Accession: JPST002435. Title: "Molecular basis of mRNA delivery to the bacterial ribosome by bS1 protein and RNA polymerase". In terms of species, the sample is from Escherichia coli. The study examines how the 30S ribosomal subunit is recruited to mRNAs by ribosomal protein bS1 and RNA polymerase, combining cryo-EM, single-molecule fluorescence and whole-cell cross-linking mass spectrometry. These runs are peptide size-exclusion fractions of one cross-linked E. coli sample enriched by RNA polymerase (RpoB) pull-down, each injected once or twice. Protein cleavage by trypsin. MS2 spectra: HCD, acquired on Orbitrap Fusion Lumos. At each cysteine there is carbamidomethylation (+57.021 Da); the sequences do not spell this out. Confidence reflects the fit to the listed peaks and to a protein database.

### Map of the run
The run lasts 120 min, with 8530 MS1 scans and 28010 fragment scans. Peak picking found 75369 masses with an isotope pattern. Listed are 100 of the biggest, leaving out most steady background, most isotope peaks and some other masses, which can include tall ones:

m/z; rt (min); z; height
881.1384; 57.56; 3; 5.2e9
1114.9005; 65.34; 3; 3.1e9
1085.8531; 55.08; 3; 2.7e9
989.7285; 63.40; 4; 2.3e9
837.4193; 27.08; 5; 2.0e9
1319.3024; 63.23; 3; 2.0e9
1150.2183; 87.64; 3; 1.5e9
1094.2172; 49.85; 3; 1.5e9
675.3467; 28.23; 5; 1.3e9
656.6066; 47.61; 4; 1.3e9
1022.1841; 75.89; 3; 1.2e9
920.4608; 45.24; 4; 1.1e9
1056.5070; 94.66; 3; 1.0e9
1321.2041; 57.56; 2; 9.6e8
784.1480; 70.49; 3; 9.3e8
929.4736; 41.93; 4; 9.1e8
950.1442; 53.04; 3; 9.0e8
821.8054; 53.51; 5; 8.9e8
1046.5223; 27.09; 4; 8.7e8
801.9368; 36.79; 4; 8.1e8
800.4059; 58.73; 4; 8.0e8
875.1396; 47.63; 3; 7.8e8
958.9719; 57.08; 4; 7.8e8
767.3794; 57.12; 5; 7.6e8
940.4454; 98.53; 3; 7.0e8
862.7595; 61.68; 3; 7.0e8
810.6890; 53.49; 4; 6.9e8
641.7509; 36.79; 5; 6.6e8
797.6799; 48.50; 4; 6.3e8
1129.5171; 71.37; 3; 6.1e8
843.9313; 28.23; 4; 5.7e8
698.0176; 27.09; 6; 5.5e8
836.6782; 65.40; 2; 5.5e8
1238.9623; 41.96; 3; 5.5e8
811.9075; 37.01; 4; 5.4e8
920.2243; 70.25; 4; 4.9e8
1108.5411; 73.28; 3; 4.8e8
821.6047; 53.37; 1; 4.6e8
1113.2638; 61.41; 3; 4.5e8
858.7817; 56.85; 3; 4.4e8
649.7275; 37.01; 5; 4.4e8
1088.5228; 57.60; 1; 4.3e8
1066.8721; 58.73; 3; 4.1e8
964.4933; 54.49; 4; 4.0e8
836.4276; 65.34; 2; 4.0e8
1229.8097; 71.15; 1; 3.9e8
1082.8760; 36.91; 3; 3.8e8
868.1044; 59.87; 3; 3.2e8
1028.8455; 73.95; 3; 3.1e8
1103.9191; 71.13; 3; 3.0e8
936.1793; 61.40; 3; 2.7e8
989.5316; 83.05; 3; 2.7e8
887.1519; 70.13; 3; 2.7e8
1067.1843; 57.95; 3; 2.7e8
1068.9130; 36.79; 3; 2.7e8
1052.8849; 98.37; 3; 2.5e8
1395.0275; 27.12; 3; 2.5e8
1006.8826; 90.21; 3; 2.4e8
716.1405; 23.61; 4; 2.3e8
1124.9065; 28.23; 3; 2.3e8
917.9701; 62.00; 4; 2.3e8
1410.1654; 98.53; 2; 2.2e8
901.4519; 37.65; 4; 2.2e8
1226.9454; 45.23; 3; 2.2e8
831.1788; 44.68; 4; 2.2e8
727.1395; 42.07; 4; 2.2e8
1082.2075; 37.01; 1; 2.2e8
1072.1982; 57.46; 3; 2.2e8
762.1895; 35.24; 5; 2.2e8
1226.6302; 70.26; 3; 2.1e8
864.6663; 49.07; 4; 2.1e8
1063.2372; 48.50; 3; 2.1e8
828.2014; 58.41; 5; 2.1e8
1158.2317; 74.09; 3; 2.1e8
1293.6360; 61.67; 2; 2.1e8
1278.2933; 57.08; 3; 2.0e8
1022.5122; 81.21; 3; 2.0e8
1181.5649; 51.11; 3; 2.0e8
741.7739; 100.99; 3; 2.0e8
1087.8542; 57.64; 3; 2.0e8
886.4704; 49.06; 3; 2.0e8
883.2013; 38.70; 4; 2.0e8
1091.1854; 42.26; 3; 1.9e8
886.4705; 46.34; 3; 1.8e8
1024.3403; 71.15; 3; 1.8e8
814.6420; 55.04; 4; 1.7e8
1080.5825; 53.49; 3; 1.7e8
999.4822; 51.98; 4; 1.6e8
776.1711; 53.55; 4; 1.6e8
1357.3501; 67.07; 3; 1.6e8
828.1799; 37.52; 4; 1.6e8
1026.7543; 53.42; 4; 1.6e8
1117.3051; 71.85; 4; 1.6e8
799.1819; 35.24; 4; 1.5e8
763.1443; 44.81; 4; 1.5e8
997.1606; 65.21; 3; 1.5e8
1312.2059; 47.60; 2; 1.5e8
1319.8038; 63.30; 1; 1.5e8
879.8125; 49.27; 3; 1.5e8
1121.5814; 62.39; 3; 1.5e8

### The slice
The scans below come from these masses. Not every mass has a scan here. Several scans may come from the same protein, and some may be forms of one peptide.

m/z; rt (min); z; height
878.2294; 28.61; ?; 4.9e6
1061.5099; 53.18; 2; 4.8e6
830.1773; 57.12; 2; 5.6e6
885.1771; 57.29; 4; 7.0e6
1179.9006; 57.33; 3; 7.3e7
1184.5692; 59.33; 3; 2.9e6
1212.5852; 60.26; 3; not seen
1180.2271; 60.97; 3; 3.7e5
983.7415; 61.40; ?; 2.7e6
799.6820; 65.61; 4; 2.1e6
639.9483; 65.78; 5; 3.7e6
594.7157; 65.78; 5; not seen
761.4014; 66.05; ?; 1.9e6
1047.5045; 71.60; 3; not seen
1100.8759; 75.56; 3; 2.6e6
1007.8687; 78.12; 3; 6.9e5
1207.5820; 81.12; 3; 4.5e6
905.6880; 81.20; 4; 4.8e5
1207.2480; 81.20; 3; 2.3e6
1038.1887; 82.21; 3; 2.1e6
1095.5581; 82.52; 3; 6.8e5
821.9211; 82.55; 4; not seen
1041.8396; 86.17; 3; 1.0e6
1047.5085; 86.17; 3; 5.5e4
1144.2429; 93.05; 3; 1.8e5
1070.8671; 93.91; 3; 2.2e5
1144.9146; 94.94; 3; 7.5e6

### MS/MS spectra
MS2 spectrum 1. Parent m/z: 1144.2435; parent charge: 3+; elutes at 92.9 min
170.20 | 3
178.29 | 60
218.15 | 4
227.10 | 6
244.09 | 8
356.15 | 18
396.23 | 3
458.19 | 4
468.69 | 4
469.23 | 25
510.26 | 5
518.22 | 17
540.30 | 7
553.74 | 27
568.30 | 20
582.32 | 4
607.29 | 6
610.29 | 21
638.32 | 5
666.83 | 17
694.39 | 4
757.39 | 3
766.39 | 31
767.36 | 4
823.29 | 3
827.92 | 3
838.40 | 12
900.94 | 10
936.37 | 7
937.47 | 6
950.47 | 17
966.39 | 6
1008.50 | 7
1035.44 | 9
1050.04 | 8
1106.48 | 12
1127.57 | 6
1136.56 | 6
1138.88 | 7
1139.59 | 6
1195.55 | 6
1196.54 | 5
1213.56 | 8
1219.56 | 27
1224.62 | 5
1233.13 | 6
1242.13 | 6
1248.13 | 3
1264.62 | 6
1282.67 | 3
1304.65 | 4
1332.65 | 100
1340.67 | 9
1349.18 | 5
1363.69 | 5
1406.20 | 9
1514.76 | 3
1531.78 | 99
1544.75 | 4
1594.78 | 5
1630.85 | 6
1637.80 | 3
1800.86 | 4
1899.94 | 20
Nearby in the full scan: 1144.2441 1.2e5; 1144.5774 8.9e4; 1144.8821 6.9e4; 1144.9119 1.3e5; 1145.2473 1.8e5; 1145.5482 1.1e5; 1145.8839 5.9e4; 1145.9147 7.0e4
Peptide: M(+15.99)T(-18.01)GGGFGGCIVALIPEELVPAVQQAVAEQYEAK
Certainty: favoured, 80%
Other candidates: other - outside chance, 20%
Annotated peaks: 218.15 = y2, 510.26 = y4, 638.32 = y5, 767.36 = y6, 838.40 = y7, 937.47 = y8, 469.23 = y8(2+), 1008.50 = y9, 1136.56 = y10, 1264.62 = y11, 1363.69 = y12, 1531.78 = y14, 766.39 = y14(2+), 1630.85 = y15, 1050.04 = y19(2+), 823.29 = b9, 936.37 = b10, 1035.44 = b11, 1106.48 = b12, 1219.56 = b13, 1332.65 = b14, 1800.86 = b18, 1899.94 = b19, 1514.76 = y14-NH3, 757.39 = y14-H2O(2+), 1304.65 = a14, 227.10 = internal PE, 356.15 = internal PEE, 396.23 = internal PAVQ, 568.30 = internal PEELV

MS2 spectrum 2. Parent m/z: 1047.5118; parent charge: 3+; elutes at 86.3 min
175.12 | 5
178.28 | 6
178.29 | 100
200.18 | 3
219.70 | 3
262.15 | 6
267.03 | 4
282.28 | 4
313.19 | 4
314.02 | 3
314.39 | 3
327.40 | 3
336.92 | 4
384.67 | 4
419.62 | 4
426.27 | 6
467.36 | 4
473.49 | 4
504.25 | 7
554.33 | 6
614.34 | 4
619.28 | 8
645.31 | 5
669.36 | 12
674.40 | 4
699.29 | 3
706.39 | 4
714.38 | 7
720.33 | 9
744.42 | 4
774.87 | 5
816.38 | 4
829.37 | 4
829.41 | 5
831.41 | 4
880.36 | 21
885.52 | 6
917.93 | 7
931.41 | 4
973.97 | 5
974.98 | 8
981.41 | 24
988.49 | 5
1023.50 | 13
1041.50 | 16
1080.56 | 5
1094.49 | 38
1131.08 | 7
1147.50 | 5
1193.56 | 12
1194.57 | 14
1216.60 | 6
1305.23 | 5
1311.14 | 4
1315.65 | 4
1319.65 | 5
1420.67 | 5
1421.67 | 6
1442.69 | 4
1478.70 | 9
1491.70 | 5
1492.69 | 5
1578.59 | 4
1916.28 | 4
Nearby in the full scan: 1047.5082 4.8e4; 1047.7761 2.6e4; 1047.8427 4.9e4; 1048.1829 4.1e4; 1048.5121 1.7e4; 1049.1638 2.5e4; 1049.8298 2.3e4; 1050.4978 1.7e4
Peptide: LGAALGADPATFMGM(+15.99)AGLGDLVLTCTDNQSR isolated at M+1
Certainty: uncertain, 55%
Other candidates: LGAALGADPATFM(+15.99)GMAGLGDLVLTCTDNQSR isolated at M+1 - outside chance, 30%
Annotated peaks (first sequence): 175.12 = y1, 262.15 = y2, 504.25 = y4, 619.28 = y5, 720.33 = y6, 880.36 = y7, 981.41 = y8, 1094.49 = y9, 1193.56 = y10, 1421.67 = y12, 1478.70 = y13, 313.19 = b4, 426.27 = b5, 554.33 = b7, 669.36 = b8, 1216.60 = b13, 1420.67 = b15, 1491.70 = b16, 645.31 = y11-NH3(2+), 1041.50 = prec-NH3(3+), 1194.57 = y10+i

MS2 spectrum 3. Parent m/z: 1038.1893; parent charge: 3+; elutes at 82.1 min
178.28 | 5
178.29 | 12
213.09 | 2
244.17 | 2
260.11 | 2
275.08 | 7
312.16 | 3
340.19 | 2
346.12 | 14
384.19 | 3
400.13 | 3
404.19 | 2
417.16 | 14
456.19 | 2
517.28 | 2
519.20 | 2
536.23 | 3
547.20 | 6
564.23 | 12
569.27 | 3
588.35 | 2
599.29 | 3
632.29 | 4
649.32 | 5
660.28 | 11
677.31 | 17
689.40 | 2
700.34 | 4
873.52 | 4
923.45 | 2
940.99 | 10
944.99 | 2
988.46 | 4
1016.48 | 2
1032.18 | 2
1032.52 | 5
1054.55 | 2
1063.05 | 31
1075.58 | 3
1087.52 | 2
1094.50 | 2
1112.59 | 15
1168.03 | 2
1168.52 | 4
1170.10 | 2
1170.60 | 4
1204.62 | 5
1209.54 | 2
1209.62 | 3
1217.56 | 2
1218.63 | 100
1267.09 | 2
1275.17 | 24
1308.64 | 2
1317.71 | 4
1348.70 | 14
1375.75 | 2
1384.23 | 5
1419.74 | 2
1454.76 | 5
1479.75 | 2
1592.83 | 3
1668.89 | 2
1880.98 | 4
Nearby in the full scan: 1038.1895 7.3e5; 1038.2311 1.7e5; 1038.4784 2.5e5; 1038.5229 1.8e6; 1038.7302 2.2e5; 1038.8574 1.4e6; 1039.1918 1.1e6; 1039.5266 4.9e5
Peptide: CNAAFLPDVPFPDTLHLESDLATALAASR
Certainty: secure, 99%
Annotated peaks: 588.35 = y6, 689.40 = y7, 873.52 = y9, 1075.58 = y11, 1204.62 = y12, 1317.71 = y13, 1454.76 = y14, 1668.89 = y16, 1880.98 = y18, 940.99 = y18(2+), 1063.05 = y20(2+), 1112.59 = y21(2+), 1170.10 = y22(2+), 1218.63 = y23(2+), 1275.17 = y24(2+), 1348.70 = y25(2+), 1384.23 = y26(2+), 1419.74 = y27(2+), 275.08 = b2, 346.12 = b3, 417.16 = b4, 564.23 = b5, 677.31 = b6, 988.46 = b9, 1209.62 = y23-H2O(2+), 400.13 = b4-NH3, 547.20 = b5-NH3, 660.28 = b6-NH3, 536.23 = a5, 649.32 = a6, 1032.18 = prec-H2O(3+), 1032.52 = prec-NH3(3+), 213.09 = internal PD, 312.16 = internal PDV, 404.19 = internal NAAF, 1170.60 = y22(2+)+i

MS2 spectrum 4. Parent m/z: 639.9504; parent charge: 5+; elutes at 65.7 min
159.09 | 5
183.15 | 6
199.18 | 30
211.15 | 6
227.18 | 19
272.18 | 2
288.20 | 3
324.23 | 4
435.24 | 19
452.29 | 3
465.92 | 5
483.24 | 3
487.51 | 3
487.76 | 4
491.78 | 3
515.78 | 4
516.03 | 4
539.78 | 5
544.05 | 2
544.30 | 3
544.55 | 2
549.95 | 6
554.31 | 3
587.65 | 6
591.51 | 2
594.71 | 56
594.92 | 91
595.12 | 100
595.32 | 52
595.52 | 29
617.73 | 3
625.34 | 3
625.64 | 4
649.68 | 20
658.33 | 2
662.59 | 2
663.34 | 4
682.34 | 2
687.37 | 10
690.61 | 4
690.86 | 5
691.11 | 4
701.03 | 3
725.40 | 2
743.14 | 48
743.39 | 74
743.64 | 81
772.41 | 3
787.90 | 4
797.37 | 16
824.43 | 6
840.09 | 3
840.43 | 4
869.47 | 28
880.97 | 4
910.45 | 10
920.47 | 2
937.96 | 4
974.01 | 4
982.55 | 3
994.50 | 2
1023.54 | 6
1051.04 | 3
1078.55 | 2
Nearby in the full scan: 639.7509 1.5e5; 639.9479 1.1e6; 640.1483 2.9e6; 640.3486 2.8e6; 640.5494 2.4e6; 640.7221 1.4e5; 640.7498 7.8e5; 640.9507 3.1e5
Peptide: LLPLLQDDDIIWIHDYHLLPFAHELR
Certainty: secure, 99%
Annotated peaks: 288.20 = y2, 554.31 = y4, 625.34 = y5, 772.41 = y6, 869.47 = y7, 435.24 = y7(2+), 982.55 = y8, 491.78 = y8(2+), 465.92 = y11(3+), 824.43 = y13(2+), 549.95 = y13(3+), 880.97 = y14(2+), 587.65 = y14(3+), 974.01 = y15(2+), 649.68 = y15(3+), 687.37 = y16(3+), 840.09 = y20(3+), 920.47 = y22(3+), 594.71 = y24(5+), 227.18 = b2, 324.23 = b3, 1023.54 = b9, 1051.04 = b17(2+), 701.03 = b17(3+), 199.18 = a2, 452.29 = internal PLLQ, 682.34 = internal PLLQDD, 159.09 = W immonium, 594.92 = y24(5+)+i, 595.12 = y24(5+)+2i, 595.32 = y24(5+)+3i, 840.43 = y20(3+)+i

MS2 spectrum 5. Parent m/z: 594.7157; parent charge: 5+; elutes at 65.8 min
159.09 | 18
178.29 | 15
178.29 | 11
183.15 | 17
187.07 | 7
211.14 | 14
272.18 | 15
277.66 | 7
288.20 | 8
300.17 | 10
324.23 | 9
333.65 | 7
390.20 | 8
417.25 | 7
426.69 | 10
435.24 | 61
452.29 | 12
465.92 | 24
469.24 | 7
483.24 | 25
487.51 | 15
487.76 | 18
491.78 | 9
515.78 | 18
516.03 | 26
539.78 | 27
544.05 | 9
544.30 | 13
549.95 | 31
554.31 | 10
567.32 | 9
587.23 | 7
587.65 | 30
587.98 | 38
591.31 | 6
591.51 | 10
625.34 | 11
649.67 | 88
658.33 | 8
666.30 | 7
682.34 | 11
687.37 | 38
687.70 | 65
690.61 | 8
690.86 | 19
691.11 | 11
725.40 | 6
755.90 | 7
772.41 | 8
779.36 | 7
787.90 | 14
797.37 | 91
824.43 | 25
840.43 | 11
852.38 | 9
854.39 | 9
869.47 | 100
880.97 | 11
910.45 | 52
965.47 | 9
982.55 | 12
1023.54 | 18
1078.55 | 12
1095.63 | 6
Relative to scan 4, this peptide measures about 226.17 Da lighter. The peaks in common include that scan's y8(2+), y11(3+), y13(2+), y13(3+), y14(2+), y14(3+), y15(3+) and y16(3+). Moved by the same mass: scan 4's b9 to 797.37 (b7 here).
Peptide: PLLQDDDIIWIHDYHLLPFAHELR
Certainty: secure, 99%
Annotated peaks: 288.20 = y2, 417.25 = y3, 554.31 = y4, 277.66 = y4(2+), 625.34 = y5, 772.41 = y6, 869.47 = y7, 435.24 = y7(2+), 982.55 = y8, 491.78 = y8(2+), 1095.63 = y9, 465.92 = y11(3+), 755.90 = y12(2+), 824.43 = y13(2+), 549.95 = y13(3+), 880.97 = y14(2+), 587.65 = y14(3+), 649.67 = y15(3+), 687.37 = y16(3+), 211.14 = b2, 324.23 = b3, 452.29 = b4, 567.32 = b5, 682.34 = b6, 797.37 = b7, 910.45 = b8, 1023.54 = b9, 787.90 = b13(2+), 779.36 = b7-H2O, 183.15 = a2, 591.31 = prec-NH3(5+), 272.18 = internal IW-CO, 300.17 = internal IW, 159.09 = W immonium, 587.98 = y14(3+)+i, 591.51 = prec-NH3(5+)+i, 687.70 = y16(3+)+i

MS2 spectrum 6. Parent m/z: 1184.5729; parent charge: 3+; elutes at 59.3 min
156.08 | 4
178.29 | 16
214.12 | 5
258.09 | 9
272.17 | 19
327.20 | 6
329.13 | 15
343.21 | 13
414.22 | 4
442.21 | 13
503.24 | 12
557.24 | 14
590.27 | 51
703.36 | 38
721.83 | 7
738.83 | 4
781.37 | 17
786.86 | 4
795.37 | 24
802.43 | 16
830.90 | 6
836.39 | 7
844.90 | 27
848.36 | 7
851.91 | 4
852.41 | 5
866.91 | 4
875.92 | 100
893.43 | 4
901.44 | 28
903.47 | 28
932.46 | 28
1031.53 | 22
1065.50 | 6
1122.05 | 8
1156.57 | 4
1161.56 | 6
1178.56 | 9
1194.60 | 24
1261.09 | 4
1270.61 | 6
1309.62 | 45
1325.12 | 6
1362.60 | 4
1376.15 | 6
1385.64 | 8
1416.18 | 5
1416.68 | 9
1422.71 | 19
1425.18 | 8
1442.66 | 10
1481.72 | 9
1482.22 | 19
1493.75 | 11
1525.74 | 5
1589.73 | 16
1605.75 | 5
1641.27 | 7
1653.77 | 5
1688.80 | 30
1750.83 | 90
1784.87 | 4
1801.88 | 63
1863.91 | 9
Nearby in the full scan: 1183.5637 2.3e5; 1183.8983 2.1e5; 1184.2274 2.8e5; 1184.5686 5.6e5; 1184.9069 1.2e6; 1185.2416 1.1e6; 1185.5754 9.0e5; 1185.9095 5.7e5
Peptide: VNLIGE(+14.02)HTDYNDGFVLPCAIDYQTVISCAPR
Certainty: uncertain, 60%
Other candidates: VNLIGEHTD(+14.02)YNDGFVLPCAIDYQTVISCAPR - outside chance, 25%; other - outside chance, 15%
Annotated peaks (first sequence): 272.17 = y2, 343.21 = y3, 503.24 = y4, 590.27 = y5, 703.36 = y6, 802.43 = y7, 903.47 = y8, 1031.53 = y9, 1194.60 = y10, 1309.62 = y11, 1422.71 = y12, 1493.75 = y13, 1653.77 = y14, 1750.83 = y15, 875.92 = y15(2+), 1863.91 = y16, 932.46 = y16(2+), 214.12 = b2, 327.20 = b3, 1156.57 = b10, 1270.61 = b11, 1385.64 = b12, 1442.66 = b13, 721.83 = b13(2+), 1589.73 = b14, 795.37 = b14(2+), 1688.80 = b15, 844.90 = b15(2+), 1801.88 = b16, 901.44 = b16(2+), 1065.50 = b19(2+), 1122.05 = b20(2+), 1261.09 = b22(2+), 1325.12 = b23(2+), 1425.18 = b25(2+), 1481.72 = b26(2+), 866.91 = y15-H2O(2+), 786.86 = b14-NH3(2+), 836.39 = b15-NH3(2+), 1784.87 = b16-NH3, 1416.18 = b25-H2O(2+), 1416.68 = b25-NH3(2+), 1178.56 = prec-H2O(3+), 258.09 = internal PC, 329.13 = internal PCA, 442.21 = internal LPCA, 557.24 = internal PCAID, 1482.22 = b26(2+)+i

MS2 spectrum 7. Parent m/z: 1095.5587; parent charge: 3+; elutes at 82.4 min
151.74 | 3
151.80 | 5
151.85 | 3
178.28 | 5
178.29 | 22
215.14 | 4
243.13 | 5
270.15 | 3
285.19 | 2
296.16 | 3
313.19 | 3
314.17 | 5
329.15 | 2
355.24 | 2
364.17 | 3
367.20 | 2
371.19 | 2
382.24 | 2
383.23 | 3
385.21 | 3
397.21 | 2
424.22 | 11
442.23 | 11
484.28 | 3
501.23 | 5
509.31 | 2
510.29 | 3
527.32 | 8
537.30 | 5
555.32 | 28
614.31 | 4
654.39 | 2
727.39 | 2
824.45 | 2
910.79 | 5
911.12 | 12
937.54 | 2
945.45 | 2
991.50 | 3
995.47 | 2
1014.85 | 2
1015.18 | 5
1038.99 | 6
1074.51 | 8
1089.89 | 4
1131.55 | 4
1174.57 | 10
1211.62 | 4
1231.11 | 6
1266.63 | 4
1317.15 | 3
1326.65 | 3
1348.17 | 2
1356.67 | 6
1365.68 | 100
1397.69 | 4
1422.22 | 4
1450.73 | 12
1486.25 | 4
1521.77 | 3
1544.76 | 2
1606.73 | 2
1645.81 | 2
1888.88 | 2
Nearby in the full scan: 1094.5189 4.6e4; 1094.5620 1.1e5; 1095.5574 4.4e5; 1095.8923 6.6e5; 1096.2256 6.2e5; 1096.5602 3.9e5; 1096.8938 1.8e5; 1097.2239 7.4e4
Peptide: ELAAGLPTAISLASTDQTFADDLQQLLHCGK
Certainty: secure, 99%
Annotated peaks: 364.17 = y3, 501.23 = y4, 614.31 = y5, 727.39 = y6, 1211.62 = y10, 1326.65 = y11, 1397.69 = y12, 1544.76 = y13, 1645.81 = y14, 1888.88 = y16, 995.47 = y17(2+), 1038.99 = y18(2+), 1074.51 = y19(2+), 1174.57 = y21(2+), 1231.11 = y22(2+), 1266.63 = y23(2+), 1317.15 = y24(2+), 1365.68 = y25(2+), 1422.22 = y26(2+), 1450.73 = y27(2+), 1486.25 = y28(2+), 1521.77 = y29(2+), 1014.85 = y29(3+), 243.13 = b2, 314.17 = b3, 385.21 = b4, 442.23 = b5, 555.32 = b6, 824.45 = b9, 937.54 = b10, 1356.67 = y25-H2O(2+), 296.16 = b3-H2O, 367.20 = b4-H2O, 424.22 = b5-H2O, 537.30 = b6-H2O, 215.14 = a2, 527.32 = a6, 1089.89 = prec-NH3(3+), 270.15 = internal PTA, 313.19 = internal LAAG, 355.24 = internal QLL, 383.23 = internal LPTA, 1015.18 = y29(3+)+i

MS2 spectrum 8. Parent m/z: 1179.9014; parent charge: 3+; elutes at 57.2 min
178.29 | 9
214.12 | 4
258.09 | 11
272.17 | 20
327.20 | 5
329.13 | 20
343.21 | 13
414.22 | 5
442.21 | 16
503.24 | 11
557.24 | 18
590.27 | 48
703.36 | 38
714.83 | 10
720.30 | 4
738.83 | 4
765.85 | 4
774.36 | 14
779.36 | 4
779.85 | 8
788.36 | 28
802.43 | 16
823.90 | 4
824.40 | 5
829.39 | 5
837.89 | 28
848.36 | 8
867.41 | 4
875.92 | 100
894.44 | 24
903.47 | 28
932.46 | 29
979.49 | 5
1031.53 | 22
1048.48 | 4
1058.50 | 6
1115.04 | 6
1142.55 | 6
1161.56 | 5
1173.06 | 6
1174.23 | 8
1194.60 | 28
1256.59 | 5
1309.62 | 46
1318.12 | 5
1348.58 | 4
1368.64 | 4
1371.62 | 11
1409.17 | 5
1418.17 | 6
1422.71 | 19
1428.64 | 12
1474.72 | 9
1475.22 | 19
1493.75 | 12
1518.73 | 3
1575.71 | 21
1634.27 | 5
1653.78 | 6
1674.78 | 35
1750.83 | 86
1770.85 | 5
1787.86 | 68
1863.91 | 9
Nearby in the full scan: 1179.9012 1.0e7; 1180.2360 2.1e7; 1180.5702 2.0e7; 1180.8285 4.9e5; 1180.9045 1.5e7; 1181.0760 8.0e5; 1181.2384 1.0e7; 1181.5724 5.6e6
Peptide: VNLIGEHTDYNDGFVLPCAIDYQTVISCAPR
Certainty: secure, 99%
Annotated peaks: 272.17 = y2, 343.21 = y3, 503.24 = y4, 590.27 = y5, 703.36 = y6, 802.43 = y7, 903.47 = y8, 1031.53 = y9, 1194.60 = y10, 1309.62 = y11, 1422.71 = y12, 1493.75 = y13, 1653.78 = y14, 1750.83 = y15, 875.92 = y15(2+), 1863.91 = y16, 932.46 = y16(2+), 214.12 = b2, 327.20 = b3, 979.49 = b9, 1142.55 = b10, 1256.59 = b11, 1371.62 = b12, 1428.64 = b13, 714.83 = b13(2+), 1575.71 = b14, 788.36 = b14(2+), 1674.78 = b15, 837.89 = b15(2+), 1787.86 = b16, 894.44 = b16(2+), 1058.50 = b19(2+), 1115.04 = b20(2+), 1318.12 = b23(2+), 1368.64 = b24(2+), 1418.17 = b25(2+), 1474.72 = b26(2+), 867.41 = y15-NH3(2+), 779.36 = b14-H2O(2+), 779.85 = b14-NH3(2+), 829.39 = b15-NH3(2+), 1770.85 = b16-NH3, 1409.17 = b25-H2O(2+), 1174.23 = prec-NH3(3+), 258.09 = internal PC, 329.13 = internal PCA, 442.21 = internal LPCA, 557.24 = internal PCAID, 720.30 = internal PCAIDY, 1475.22 = b26(2+)+i

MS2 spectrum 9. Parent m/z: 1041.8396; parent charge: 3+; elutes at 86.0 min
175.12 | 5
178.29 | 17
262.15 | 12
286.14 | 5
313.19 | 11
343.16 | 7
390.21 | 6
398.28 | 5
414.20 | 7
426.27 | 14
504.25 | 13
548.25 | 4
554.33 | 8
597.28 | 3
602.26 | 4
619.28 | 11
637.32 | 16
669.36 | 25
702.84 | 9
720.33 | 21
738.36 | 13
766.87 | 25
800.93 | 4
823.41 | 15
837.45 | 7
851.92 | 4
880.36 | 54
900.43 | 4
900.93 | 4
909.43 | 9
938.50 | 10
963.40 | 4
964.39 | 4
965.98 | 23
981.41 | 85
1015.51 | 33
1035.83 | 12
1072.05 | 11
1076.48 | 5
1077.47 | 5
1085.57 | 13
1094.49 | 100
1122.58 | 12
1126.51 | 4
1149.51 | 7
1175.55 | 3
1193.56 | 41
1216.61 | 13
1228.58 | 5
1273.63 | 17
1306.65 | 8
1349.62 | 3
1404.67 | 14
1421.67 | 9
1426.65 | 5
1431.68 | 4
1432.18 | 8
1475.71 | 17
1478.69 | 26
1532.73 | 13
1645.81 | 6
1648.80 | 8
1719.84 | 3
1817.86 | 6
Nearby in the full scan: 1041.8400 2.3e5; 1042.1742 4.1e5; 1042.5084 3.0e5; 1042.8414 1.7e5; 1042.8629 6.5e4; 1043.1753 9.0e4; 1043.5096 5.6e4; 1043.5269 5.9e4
Peptide: LGAALGADPATFMGMAGLGDLVLTCTDNQSR
Certainty: secure, 99%
Annotated peaks: 175.12 = y1, 262.15 = y2, 390.21 = y3, 504.25 = y4, 619.28 = y5, 720.33 = y6, 880.36 = y7, 981.41 = y8, 1094.49 = y9, 1193.56 = y10, 597.28 = y10(2+), 1306.65 = y11, 1421.67 = y12, 1478.69 = y13, 1648.80 = y15, 1719.84 = y16, 1349.62 = y26(2+), 313.19 = b4, 426.27 = b5, 554.33 = b7, 669.36 = b8, 837.45 = b10, 938.50 = b11, 1085.57 = b12, 1216.61 = b13, 1273.63 = b14, 1404.67 = b15, 1475.71 = b16, 1532.73 = b17, 1645.81 = b18, 1817.86 = b20, 963.40 = y8-H2O, 964.39 = y8-NH3, 1076.48 = y9-H2O, 1077.47 = y9-NH3, 1175.55 = y10-H2O, 398.28 = a5, 1035.83 = prec-H2O(3+), 286.14 = internal LGD, 343.16 = internal GLGD, 548.25 = internal PATFM

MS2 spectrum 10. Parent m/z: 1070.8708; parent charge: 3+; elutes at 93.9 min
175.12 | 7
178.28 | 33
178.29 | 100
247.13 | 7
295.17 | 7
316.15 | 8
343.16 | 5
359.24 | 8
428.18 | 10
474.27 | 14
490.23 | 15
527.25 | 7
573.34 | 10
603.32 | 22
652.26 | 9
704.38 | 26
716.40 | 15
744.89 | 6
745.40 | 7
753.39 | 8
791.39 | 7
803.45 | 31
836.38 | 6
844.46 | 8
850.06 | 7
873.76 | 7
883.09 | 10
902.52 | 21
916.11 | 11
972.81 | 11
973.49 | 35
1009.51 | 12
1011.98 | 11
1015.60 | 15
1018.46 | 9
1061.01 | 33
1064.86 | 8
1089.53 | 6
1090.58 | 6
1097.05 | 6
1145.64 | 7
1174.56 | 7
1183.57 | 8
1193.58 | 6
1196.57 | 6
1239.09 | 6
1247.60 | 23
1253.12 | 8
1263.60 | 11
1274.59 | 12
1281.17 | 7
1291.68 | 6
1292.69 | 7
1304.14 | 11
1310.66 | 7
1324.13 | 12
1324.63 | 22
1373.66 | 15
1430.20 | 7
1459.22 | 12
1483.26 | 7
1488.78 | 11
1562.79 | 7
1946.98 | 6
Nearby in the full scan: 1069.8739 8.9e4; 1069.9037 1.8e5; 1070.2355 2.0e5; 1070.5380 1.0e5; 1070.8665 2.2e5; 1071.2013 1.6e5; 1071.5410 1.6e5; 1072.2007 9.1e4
Peptide: GGDIFIIQSTCAPTNDNLM(+15.99)ELVVMVDALR isolated at M+2
Certainty: favoured, 80%
Other candidates: GGDIFIIQSTCAPTNDN(+0.98)LM(+15.99)ELVVMVDALR isolated at M+1 - outside chance, 10%; GGDIFIIQSTCAPTN(+0.98)DNLM(+15.99)ELVVMVDALR isolated at M+1 - outside chance, 10%
Annotated peaks (first sequence): 175.12 = y1, 359.24 = y3, 474.27 = y4, 573.34 = y5, 704.38 = y6, 803.45 = y7, 902.52 = y8, 1015.60 = y9, 1291.68 = y11, 973.49 = y17(2+), 343.16 = b4, 490.23 = b5, 603.32 = b6, 716.40 = b7, 844.46 = b8, 1263.60 = b12, 1174.56 = b11-H2O, 428.18 = internal PTND, 1292.69 = y11+i

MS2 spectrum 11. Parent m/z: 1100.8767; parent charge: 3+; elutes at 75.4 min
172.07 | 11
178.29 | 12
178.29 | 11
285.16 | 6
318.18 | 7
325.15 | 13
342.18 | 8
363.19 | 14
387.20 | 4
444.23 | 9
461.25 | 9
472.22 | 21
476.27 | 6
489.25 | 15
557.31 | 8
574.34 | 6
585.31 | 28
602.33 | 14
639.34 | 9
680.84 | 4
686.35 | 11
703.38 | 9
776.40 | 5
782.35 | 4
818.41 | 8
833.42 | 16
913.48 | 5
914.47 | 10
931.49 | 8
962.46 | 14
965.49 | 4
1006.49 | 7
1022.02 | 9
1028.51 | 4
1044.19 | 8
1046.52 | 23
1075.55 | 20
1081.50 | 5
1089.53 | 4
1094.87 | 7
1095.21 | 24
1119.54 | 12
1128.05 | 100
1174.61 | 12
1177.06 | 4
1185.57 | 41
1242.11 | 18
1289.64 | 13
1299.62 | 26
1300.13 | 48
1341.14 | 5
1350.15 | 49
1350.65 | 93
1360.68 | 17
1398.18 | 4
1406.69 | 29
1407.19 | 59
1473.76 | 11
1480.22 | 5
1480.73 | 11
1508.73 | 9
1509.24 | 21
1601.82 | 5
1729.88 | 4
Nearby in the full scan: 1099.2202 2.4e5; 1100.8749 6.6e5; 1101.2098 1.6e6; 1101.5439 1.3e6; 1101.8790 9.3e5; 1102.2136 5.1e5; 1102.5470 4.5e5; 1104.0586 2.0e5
Peptide: GNLGFLTDLDPDNAQQQLADVLEGHYISEK
Certainty: secure, 99%
Annotated peaks: 363.19 = y3, 476.27 = y4, 639.34 = y5, 776.40 = y6, 833.42 = y7, 962.46 = y8, 1075.55 = y9, 1174.61 = y10, 1289.64 = y11, 1360.68 = y12, 680.84 = y12(2+), 1473.76 = y13, 1601.82 = y14, 1729.88 = y15, 1022.02 = y18(2+), 1128.05 = y20(2+), 1185.57 = y21(2+), 1242.11 = y22(2+), 1299.62 = y23(2+), 1350.15 = y24(2+), 1406.69 = y25(2+), 1480.22 = y26(2+), 1508.73 = y27(2+), 172.07 = b2, 285.16 = b3, 342.18 = b4, 489.25 = b5, 602.33 = b6, 703.38 = b7, 818.41 = b8, 931.49 = b9, 1046.52 = b10, 1119.54 = y20-NH3(2+), 1177.06 = y21-NH3(2+), 1341.14 = y24-H2O(2+), 1398.18 = y25-NH3(2+), 325.15 = b4-NH3, 472.22 = b5-NH3, 585.31 = b6-NH3, 686.35 = b7-NH3, 913.48 = b9-H2O, 914.47 = b9-NH3, 1028.51 = b10-H2O, 461.25 = a5, 574.34 = a6, 1094.87 = prec-H2O(3+), 1095.21 = prec-NH3(3+), 318.18 = internal LGF, 1300.13 = y23(2+)+i, 1350.65 = y24(2+)+i, 1407.19 = y25(2+)+i, 1480.73 = y26(2+)+i, 1509.24 = y27(2+)+i

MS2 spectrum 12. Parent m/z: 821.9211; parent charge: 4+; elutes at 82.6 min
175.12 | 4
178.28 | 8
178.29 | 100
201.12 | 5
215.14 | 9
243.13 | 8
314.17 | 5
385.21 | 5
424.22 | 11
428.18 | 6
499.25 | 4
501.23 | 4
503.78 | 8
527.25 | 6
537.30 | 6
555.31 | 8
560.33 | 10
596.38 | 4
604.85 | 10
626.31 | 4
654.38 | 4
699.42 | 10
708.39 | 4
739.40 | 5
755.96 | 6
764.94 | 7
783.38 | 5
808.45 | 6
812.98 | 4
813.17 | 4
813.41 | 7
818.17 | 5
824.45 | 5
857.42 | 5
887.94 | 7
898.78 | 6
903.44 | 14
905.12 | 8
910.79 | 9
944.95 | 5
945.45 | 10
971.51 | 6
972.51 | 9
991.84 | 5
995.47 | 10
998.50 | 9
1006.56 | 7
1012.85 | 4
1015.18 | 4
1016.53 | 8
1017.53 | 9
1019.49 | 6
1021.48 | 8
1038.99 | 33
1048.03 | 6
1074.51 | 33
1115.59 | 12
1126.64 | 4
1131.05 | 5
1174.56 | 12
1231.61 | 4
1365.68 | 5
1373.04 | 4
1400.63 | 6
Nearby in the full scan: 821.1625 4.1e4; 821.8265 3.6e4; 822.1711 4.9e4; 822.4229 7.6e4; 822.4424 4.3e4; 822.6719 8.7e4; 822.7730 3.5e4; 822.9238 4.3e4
The same neutral mass as scan 7, at another charge and at about the same time. Recurring here: that scan's b6, b9, y4, y17(2+), y18(2+), y19(2+), y21(2+) and y25(2+).
Peptide: ELAAGLPTAISLASTDQTFADDLQQLLHCGK
Certainty: probable, 90%
Annotated peaks: 501.23 = y4, 944.95 = y16(2+), 995.47 = y17(2+), 1038.99 = y18(2+), 1074.51 = y19(2+), 1131.05 = y20(2+), 1174.56 = y21(2+), 783.38 = y21(3+), 1365.68 = y25(2+), 910.79 = y25(3+), 243.13 = b2, 314.17 = b3, 385.21 = b4, 555.31 = b6, 824.45 = b9, 424.22 = b5-H2O, 537.30 = b6-H2O, 1006.56 = b11-H2O, 215.14 = a2, 945.45 = y16(2+)+i

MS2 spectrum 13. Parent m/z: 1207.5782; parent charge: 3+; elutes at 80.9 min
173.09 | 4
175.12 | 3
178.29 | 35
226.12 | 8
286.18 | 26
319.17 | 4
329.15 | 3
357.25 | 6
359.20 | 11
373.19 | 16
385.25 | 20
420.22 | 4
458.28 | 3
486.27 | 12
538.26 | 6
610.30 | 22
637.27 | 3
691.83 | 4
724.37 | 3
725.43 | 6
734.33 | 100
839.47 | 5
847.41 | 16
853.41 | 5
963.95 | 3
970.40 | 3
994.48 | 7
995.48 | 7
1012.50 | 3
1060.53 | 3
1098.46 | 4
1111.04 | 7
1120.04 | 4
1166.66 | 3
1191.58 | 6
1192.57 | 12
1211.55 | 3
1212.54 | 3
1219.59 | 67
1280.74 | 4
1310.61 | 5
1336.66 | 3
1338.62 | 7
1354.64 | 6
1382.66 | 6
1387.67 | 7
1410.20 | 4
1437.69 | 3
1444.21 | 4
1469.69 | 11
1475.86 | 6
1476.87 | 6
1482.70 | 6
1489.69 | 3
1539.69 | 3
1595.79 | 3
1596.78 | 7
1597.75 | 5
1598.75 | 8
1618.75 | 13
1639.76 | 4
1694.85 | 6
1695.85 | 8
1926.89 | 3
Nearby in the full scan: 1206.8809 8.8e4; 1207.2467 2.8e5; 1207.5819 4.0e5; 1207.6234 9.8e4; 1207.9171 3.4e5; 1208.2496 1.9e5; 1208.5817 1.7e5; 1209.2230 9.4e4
Peptide: TALVPYSAEQMYQLVN(+0.98)DVQSYPQFLPGCTGSR
Certainty: probable, 90%
Other candidates: TALVPYSAEQMYQLVNDVQ(+0.98)SYPQFLPGCTGSR - outside chance, 5%
Annotated peaks (first sequence): 175.12 = y1, 319.17 = y3, 420.22 = y4, 637.27 = y6, 734.33 = y7, 847.41 = y8, 994.48 = y9, 1219.59 = y11, 610.30 = y11(2+), 1382.66 = y12, 691.83 = y12(2+), 1469.69 = y13, 1597.75 = y14, 1618.75 = y28(2+), 173.09 = b2, 286.18 = b3, 385.25 = b4, 1060.53 = b10, 1191.58 = b11, 1354.64 = b12, 1482.70 = b13, 1595.79 = b14, 1694.85 = b15, 357.25 = a4, 226.12 = internal PQ, 329.15 = internal AEQ, 373.19 = internal PQF, 486.27 = internal PQFL, 995.48 = y9+i, 1598.75 = y14+i, 1695.85 = b15+i

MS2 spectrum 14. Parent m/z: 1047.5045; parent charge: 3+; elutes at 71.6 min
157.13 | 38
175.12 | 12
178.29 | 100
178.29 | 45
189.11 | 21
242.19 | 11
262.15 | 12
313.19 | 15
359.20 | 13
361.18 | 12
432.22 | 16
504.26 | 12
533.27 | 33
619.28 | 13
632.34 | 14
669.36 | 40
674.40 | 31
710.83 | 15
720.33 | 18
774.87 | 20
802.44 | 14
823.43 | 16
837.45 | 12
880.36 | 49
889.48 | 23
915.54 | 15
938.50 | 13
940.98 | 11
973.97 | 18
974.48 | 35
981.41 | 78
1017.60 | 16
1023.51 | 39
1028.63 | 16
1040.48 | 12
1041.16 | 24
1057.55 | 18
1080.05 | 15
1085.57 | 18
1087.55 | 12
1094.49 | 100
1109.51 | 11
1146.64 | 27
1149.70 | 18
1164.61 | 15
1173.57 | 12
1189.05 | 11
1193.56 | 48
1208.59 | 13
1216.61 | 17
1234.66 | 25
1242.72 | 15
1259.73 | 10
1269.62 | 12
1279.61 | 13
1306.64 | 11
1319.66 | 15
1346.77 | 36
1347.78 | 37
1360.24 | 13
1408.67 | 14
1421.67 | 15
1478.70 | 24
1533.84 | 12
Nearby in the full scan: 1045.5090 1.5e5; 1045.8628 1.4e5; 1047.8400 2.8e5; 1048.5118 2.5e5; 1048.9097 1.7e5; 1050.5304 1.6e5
Peptide: LGAALGADPATFMGM(+15.99)AGLGDLVLTCTDNQSR isolated at M+1
Certainty: probable, 90%
Other candidates: LGAALGADPATFM(+15.99)GMAGLGDLVLTCTDNQSR isolated at M+1 - outside chance, 5%
Annotated peaks (first sequence): 175.12 = y1, 262.15 = y2, 504.26 = y4, 619.28 = y5, 720.33 = y6, 880.36 = y7, 981.41 = y8, 1094.49 = y9, 1193.56 = y10, 1306.64 = y11, 1421.67 = y12, 1478.70 = y13, 313.19 = b4, 669.36 = b8, 837.45 = b10, 938.50 = b11, 1085.57 = b12, 1216.61 = b13, 1041.16 = prec-H2O(3+)

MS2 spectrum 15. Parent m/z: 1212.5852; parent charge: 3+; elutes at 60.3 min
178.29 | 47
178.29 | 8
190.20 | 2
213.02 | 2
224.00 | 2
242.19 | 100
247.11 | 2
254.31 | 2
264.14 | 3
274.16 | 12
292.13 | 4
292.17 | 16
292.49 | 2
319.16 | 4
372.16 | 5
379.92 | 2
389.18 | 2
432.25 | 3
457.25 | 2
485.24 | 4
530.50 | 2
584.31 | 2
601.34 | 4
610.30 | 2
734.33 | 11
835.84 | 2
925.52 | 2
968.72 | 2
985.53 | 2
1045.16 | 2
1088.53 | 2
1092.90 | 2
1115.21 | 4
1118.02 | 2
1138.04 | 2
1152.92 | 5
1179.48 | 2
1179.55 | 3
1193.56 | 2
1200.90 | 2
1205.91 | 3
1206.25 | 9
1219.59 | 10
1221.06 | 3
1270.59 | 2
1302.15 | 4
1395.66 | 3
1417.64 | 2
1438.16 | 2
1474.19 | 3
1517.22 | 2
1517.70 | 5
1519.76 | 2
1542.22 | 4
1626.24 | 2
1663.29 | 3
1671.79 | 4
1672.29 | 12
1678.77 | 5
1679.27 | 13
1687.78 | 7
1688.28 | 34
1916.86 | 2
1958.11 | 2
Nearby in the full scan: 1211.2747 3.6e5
Against scan 13, the neutral mass is about 15.02 Da heavier. Shared peaks include scan 13's y7, y11 and y11(2+). Moved by the same mass, divided by the ion's charge: that scan's y28(2+) to 1626.24.
Peptide: TALVPYSAEQM(+15.99)YQLVNDVQSYPQFLPGCTGSR
Certainty: uncertain, 60%
Other candidates: other - uncertain, 40%
Annotated peaks: 734.33 = y7, 1219.59 = y11, 610.30 = y11(2+), 1626.24 = y28(2+), 1678.77 = y15-H2O

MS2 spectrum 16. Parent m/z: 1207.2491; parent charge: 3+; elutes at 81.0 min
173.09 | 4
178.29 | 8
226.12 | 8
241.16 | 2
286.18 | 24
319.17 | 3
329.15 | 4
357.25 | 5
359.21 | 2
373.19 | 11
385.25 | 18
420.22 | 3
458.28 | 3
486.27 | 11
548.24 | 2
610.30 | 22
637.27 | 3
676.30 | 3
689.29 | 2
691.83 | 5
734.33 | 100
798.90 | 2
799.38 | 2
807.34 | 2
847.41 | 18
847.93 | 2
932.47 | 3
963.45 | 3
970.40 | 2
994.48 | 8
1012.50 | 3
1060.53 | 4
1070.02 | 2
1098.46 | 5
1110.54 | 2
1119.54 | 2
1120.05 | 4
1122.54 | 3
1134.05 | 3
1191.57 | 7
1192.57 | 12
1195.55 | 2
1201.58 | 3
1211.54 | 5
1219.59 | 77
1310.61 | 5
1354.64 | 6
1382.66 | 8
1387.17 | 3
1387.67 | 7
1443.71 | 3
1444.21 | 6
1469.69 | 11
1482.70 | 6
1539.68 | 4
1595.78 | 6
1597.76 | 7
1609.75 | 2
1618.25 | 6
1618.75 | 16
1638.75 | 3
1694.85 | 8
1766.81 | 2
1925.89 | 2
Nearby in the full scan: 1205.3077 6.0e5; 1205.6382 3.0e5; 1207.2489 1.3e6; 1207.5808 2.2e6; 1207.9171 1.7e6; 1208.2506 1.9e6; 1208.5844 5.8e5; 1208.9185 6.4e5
Against scan 13, this peptide measures about 0.99 Da lighter. The peaks in common include scan 13's y8, y9, y11, y11(2+), y12, y12(2+), y13 and y14. Moved by the same mass, divided by the ion's charge: scan 13's y28(2+) to 1618.25.
Peptide: TALVPYSAEQMYQLVNDVQSYPQFLPGCTGSR
Certainty: secure, 99%
Annotated peaks: 319.17 = y3, 420.22 = y4, 637.27 = y6, 734.33 = y7, 847.41 = y8, 994.48 = y9, 1122.54 = y10, 1219.59 = y11, 610.30 = y11(2+), 1382.66 = y12, 691.83 = y12(2+), 1469.69 = y13, 1597.76 = y14, 799.38 = y14(2+), 1925.89 = y17, 963.45 = y17(2+), 1618.25 = y28(2+), 173.09 = b2, 286.18 = b3, 385.25 = b4, 932.47 = b9, 1060.53 = b10, 1191.57 = b11, 1354.64 = b12, 1482.70 = b13, 1595.78 = b14, 1694.85 = b15, 1609.75 = y28-NH3(2+), 357.25 = a4, 1201.58 = prec-NH3(3+), 226.12 = internal PQ, 329.15 = internal AEQ, 373.19 = internal PQF, 486.27 = internal PQFL, 548.24 = internal PYSAE, 676.30 = internal PYSAEQ, 1618.75 = y28(2+)+i

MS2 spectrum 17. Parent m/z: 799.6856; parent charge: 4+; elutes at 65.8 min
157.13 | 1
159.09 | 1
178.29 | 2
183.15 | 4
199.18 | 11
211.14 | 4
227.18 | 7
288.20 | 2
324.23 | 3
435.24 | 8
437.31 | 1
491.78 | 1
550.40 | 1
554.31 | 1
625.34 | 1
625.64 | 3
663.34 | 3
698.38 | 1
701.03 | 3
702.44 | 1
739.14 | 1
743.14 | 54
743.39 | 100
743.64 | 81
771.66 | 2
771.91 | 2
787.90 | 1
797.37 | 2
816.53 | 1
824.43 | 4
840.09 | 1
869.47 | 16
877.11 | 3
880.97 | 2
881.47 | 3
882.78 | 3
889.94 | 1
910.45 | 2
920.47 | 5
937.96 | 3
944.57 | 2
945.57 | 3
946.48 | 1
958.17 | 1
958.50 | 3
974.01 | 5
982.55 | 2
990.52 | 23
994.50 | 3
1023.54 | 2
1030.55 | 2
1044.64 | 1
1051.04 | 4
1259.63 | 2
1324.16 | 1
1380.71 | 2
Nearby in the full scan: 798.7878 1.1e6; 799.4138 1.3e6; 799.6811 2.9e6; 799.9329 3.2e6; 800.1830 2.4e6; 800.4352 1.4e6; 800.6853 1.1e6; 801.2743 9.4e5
The same neutral mass as scan 4, at another charge and at about the same time. Recurring here: scan 4's y7(2+), y8, y8(2+), y13(2+), y14(2+), y15(2+), y20(3+) and y22(3+).
Peptide: LLPLLQDDDIIWIHDYHLLPFAHELR
Certainty: secure, 99%
Annotated peaks: 288.20 = y2, 554.31 = y4, 625.34 = y5, 869.47 = y7, 435.24 = y7(2+), 982.55 = y8, 491.78 = y8(2+), 698.38 = y11(2+), 824.43 = y13(2+), 880.97 = y14(2+), 974.01 = y15(2+), 1030.55 = y16(2+), 1259.63 = y20(2+), 840.09 = y20(3+), 882.78 = y21(3+), 920.47 = y22(3+), 958.17 = y23(3+), 990.52 = y24(3+), 743.14 = y24(4+), 227.18 = b2, 324.23 = b3, 437.31 = b4, 550.40 = b5, 1023.54 = b9, 1051.04 = b17(2+), 701.03 = b17(3+), 881.47 = b22(3+), 199.18 = a2, 159.09 = W immonium, 743.39 = y24(4+)+i, 743.64 = y24(4+)+2i, 958.50 = y23(3+)+i

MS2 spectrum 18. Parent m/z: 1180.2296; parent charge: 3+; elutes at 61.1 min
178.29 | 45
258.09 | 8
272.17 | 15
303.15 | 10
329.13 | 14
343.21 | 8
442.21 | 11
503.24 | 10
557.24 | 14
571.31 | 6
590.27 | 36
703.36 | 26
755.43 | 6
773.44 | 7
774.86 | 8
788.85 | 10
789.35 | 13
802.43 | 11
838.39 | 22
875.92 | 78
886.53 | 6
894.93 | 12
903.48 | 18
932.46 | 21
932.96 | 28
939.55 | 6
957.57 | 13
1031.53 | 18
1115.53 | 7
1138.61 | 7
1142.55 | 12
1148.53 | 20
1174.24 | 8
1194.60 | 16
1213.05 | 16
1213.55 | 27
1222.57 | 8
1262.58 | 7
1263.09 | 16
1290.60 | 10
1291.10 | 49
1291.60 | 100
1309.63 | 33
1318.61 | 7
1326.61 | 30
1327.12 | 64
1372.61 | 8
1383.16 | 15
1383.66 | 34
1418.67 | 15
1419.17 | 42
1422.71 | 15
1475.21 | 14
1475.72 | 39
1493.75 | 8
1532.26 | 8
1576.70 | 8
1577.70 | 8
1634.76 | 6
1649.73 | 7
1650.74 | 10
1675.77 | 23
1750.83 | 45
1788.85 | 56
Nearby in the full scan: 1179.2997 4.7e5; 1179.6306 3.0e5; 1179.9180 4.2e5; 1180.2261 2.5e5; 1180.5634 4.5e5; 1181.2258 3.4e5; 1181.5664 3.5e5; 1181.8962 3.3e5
Against scan 8, the neutral mass is about 0.98 Da heavier. The peaks in common include that scan's y9, y10, y11, y12, y13, y15, y15(2+) and y16(2+). Moved by the same mass, divided by the ion's charge: scan 8's b12 to 1372.61, b14 to 1576.70, b14(2+) to 788.85, b15 to 1675.77, b15(2+) to 838.39.
Peptide: VNLIGEHTDYN(+0.98)DGFVLPCAIDYQTVISCAPR
Certainty: probable, 85%
Other candidates: VN(+0.98)LIGEHTDYNDGFVLPCAIDYQTVISCAPR - outside chance, 10%
Annotated peaks (first sequence): 272.17 = y2, 343.21 = y3, 503.24 = y4, 590.27 = y5, 703.36 = y6, 802.43 = y7, 903.48 = y8, 1031.53 = y9, 1194.60 = y10, 1309.63 = y11, 1422.71 = y12, 1493.75 = y13, 1750.83 = y15, 875.92 = y15(2+), 932.46 = y16(2+), 1142.55 = b10, 1372.61 = b12, 1576.70 = b14, 788.85 = b14(2+), 1675.77 = b15, 838.39 = b15(2+), 1788.85 = b16, 894.93 = b16(2+), 1115.53 = b20(2+), 1318.61 = b23(2+), 1418.67 = b25(2+), 1475.21 = b26(2+), 258.09 = internal PC, 329.13 = internal PCA, 442.21 = internal LPCA, 557.24 = internal PCAID, 789.35 = b14(2+)+i, 932.96 = y16(2+)+i, 1419.17 = b25(2+)+i, 1475.72 = b26(2+)+i, 1577.70 = b14+i

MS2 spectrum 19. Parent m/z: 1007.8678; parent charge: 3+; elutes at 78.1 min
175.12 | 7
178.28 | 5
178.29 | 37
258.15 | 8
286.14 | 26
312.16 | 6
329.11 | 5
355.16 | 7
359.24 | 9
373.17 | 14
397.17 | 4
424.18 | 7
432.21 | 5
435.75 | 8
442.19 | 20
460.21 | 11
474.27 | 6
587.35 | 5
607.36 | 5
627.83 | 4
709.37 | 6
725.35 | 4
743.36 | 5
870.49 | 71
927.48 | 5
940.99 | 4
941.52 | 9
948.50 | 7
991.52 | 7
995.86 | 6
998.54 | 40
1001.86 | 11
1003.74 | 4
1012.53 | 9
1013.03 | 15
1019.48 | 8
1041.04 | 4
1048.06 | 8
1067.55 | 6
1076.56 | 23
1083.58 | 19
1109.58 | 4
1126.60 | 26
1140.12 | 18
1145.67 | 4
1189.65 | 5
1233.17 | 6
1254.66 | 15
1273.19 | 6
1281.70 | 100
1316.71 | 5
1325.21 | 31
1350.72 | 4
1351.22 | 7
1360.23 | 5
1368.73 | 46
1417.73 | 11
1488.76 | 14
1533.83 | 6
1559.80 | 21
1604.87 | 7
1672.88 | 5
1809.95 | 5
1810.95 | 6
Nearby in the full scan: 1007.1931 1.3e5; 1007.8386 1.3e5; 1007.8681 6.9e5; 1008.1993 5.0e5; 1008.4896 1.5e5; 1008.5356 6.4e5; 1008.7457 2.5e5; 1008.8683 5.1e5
Peptide: DGLSSPSVLALTAHIAAYQQGAPWLDALR
Certainty: secure, 99%
Annotated peaks: 175.12 = y1, 359.24 = y3, 474.27 = y4, 587.35 = y5, 870.49 = y7, 435.75 = y7(2+), 941.52 = y8, 998.54 = y9, 1126.60 = y10, 1254.66 = y11, 627.83 = y11(2+), 1417.73 = y12, 709.37 = y12(2+), 1488.76 = y13, 1559.80 = y14, 1672.88 = y15, 1809.95 = y16, 940.99 = y17(2+), 991.52 = y18(2+), 1048.06 = y19(2+), 1083.58 = y20(2+), 1140.12 = y21(2+), 1189.65 = y22(2+), 1233.17 = y23(2+), 1281.70 = y24(2+), 1325.21 = y25(2+), 1368.73 = y26(2+), 286.14 = b3, 373.17 = b4, 460.21 = b5, 743.36 = b8, 927.48 = b10, 1533.83 = b16, 1604.87 = b17, 948.50 = b19(2+), 1012.53 = b20(2+), 1041.04 = b21(2+), 1076.56 = b22(2+), 1109.58 = y10-NH3, 1273.19 = y24-NH3(2+), 1316.71 = y25-NH3(2+), 1360.23 = y26-NH3(2+), 355.16 = b4-H2O, 442.19 = b5-H2O, 725.35 = b8-H2O, 1067.55 = b22-H2O(2+), 258.15 = a3, 432.21 = a5, 1001.86 = prec-H2O(3+), 1013.03 = b20(2+)+i, 1810.95 = y16+i

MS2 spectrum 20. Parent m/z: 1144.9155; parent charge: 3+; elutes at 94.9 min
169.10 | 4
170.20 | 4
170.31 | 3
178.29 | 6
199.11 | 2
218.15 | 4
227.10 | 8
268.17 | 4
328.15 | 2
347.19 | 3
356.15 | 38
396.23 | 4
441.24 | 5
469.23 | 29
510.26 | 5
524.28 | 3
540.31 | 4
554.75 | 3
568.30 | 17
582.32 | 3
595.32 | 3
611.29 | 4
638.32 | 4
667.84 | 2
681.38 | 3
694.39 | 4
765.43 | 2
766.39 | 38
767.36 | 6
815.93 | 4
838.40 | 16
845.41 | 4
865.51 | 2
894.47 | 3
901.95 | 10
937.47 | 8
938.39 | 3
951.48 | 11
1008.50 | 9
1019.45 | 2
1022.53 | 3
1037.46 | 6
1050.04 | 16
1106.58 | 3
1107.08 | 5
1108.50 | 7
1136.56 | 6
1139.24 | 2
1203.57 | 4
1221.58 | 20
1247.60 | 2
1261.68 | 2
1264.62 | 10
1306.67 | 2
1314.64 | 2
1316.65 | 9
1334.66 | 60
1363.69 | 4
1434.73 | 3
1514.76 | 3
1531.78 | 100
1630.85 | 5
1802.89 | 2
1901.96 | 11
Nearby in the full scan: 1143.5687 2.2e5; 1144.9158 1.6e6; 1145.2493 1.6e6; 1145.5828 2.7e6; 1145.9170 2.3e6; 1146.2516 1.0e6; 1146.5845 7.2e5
Peptide: MTGGGFGGCIVALIPEELVPAVQQAVAEQYEAK
Certainty: secure, 99%
Annotated peaks: 218.15 = y2, 347.19 = y3, 510.26 = y4, 638.32 = y5, 767.36 = y6, 838.40 = y7, 937.47 = y8, 1008.50 = y9, 1136.56 = y10, 1264.62 = y11, 1363.69 = y12, 1434.73 = y13, 1531.78 = y14, 766.39 = y14(2+), 1630.85 = y15, 815.93 = y15(2+), 1050.04 = y19(2+), 1106.58 = y20(2+), 938.39 = b10, 1037.46 = b11, 1108.50 = b12, 1221.58 = b13, 1334.66 = b14, 1802.89 = b18, 1901.96 = b19, 1247.60 = y11-NH3, 1514.76 = y14-NH3, 1019.45 = b11-H2O, 1203.57 = b13-H2O, 1316.65 = b14-H2O, 1306.67 = a14, 1139.24 = prec-NH3(3+), 169.10 = internal PA, 199.11 = internal PE-CO, 227.10 = internal PE, 268.17 = internal VPA, 356.15 = internal PEE, 396.23 = internal PAVQ, 469.23 = internal IPEE, 524.28 = internal PAVQQ, 568.30 = internal PEELV, 595.32 = internal PAVQQA, 1107.08 = y20(2+)+i

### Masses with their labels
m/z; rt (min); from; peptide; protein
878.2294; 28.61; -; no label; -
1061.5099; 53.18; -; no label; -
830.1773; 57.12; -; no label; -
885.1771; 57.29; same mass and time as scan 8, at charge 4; VNLIGEHTDYNDGFVLPCAIDYQTVISCAPR; galK
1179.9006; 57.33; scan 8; VNLIGEHTDYNDGFVLPCAIDYQTVISCAPR; galK
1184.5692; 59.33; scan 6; VNLIGE(+14.02)HTDYNDGFVLPCAIDYQTVISCAPR (site uncertain); galK
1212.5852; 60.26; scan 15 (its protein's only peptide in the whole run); TALVPYSAEQM(+15.99)YQLVNDVQSYPQFLPGCTGSR (uncertain); ratA, if the peptide is right (rests on one peptide)
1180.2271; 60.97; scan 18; VNLIGEHTDYN(+0.98)DGFVLPCAIDYQTVISCAPR (site uncertain); galK
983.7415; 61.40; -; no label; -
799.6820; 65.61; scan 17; LLPLLQDDDIIWIHDYHLLPFAHELR; otsA
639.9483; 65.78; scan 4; LLPLLQDDDIIWIHDYHLLPFAHELR; otsA
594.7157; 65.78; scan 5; PLLQDDDIIWIHDYHLLPFAHELR; otsA
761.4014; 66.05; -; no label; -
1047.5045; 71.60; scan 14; LGAALGADPATFMGM(+15.99)AGLGDLVLTCTDNQSR isolated at M+1 (site uncertain); gpsA
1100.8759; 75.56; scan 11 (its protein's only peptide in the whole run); GNLGFLTDLDPDNAQQQLADVLEGHYISEK; nadK (rests on one peptide)
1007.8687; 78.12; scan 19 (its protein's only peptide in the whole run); DGLSSPSVLALTAHIAAYQQGAPWLDALR; malY (rests on one peptide)
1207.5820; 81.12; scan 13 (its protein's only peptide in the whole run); TALVPYSAEQMYQLVN(+0.98)DVQSYPQFLPGCTGSR (site uncertain); ratA (rests on one peptide)
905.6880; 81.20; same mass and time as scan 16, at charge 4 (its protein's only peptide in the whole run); TALVPYSAEQMYQLVNDVQSYPQFLPGCTGSR; ratA (rests on one peptide)
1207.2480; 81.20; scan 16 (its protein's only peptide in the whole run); TALVPYSAEQMYQLVNDVQSYPQFLPGCTGSR; ratA (rests on one peptide)
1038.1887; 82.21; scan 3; CNAAFLPDVPFPDTLHLESDLATALAASR; gpsA
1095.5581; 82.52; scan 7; ELAAGLPTAISLASTDQTFADDLQQLLHCGK; gpsA
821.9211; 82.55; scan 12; ELAAGLPTAISLASTDQTFADDLQQLLHCGK; gpsA
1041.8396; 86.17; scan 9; LGAALGADPATFMGMAGLGDLVLTCTDNQSR; gpsA
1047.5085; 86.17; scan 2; LGAALGADPATFMGM(+15.99)AGLGDLVLTCTDNQSR isolated at M+1 (site uncertain); gpsA
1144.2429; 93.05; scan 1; M(+15.99)T(-18.01)GGGFGGCIVALIPEELVPAVQQAVAEQYEAK (uncertain); galK, if the peptide is right
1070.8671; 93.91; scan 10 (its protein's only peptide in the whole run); GGDIFIIQSTCAPTNDNLM(+15.99)ELVVMVDALR isolated at M+2 (uncertain); prs (rests on one peptide)
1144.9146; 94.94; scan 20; MTGGGFGGCIVALIPEELVPAVQQAVAEQYEAK; galK

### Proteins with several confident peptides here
- Scans 2, 3, 7, 9, 12 and 14: 3 peptides of Glycerol-3-phosphate dehydrogenase [NAD(P)+] (gpsA, P0A6S9). These scans cover residues 49-77, 145-175 and 229-259 of its 339 residues.
- Scans 4, 5 and 17: 2 peptides of Trehalose-6-phosphate synthase (otsA, Q8XCE7). These scans cover residues 117-142 of its 474 residues.
- Scans 6, 8, 18 and 20: 2 peptides of Galactokinase (galK, P0A6T4). These scans cover residues 29-59 and 331-363 of its 382 residues. Scan 1 may belong here too.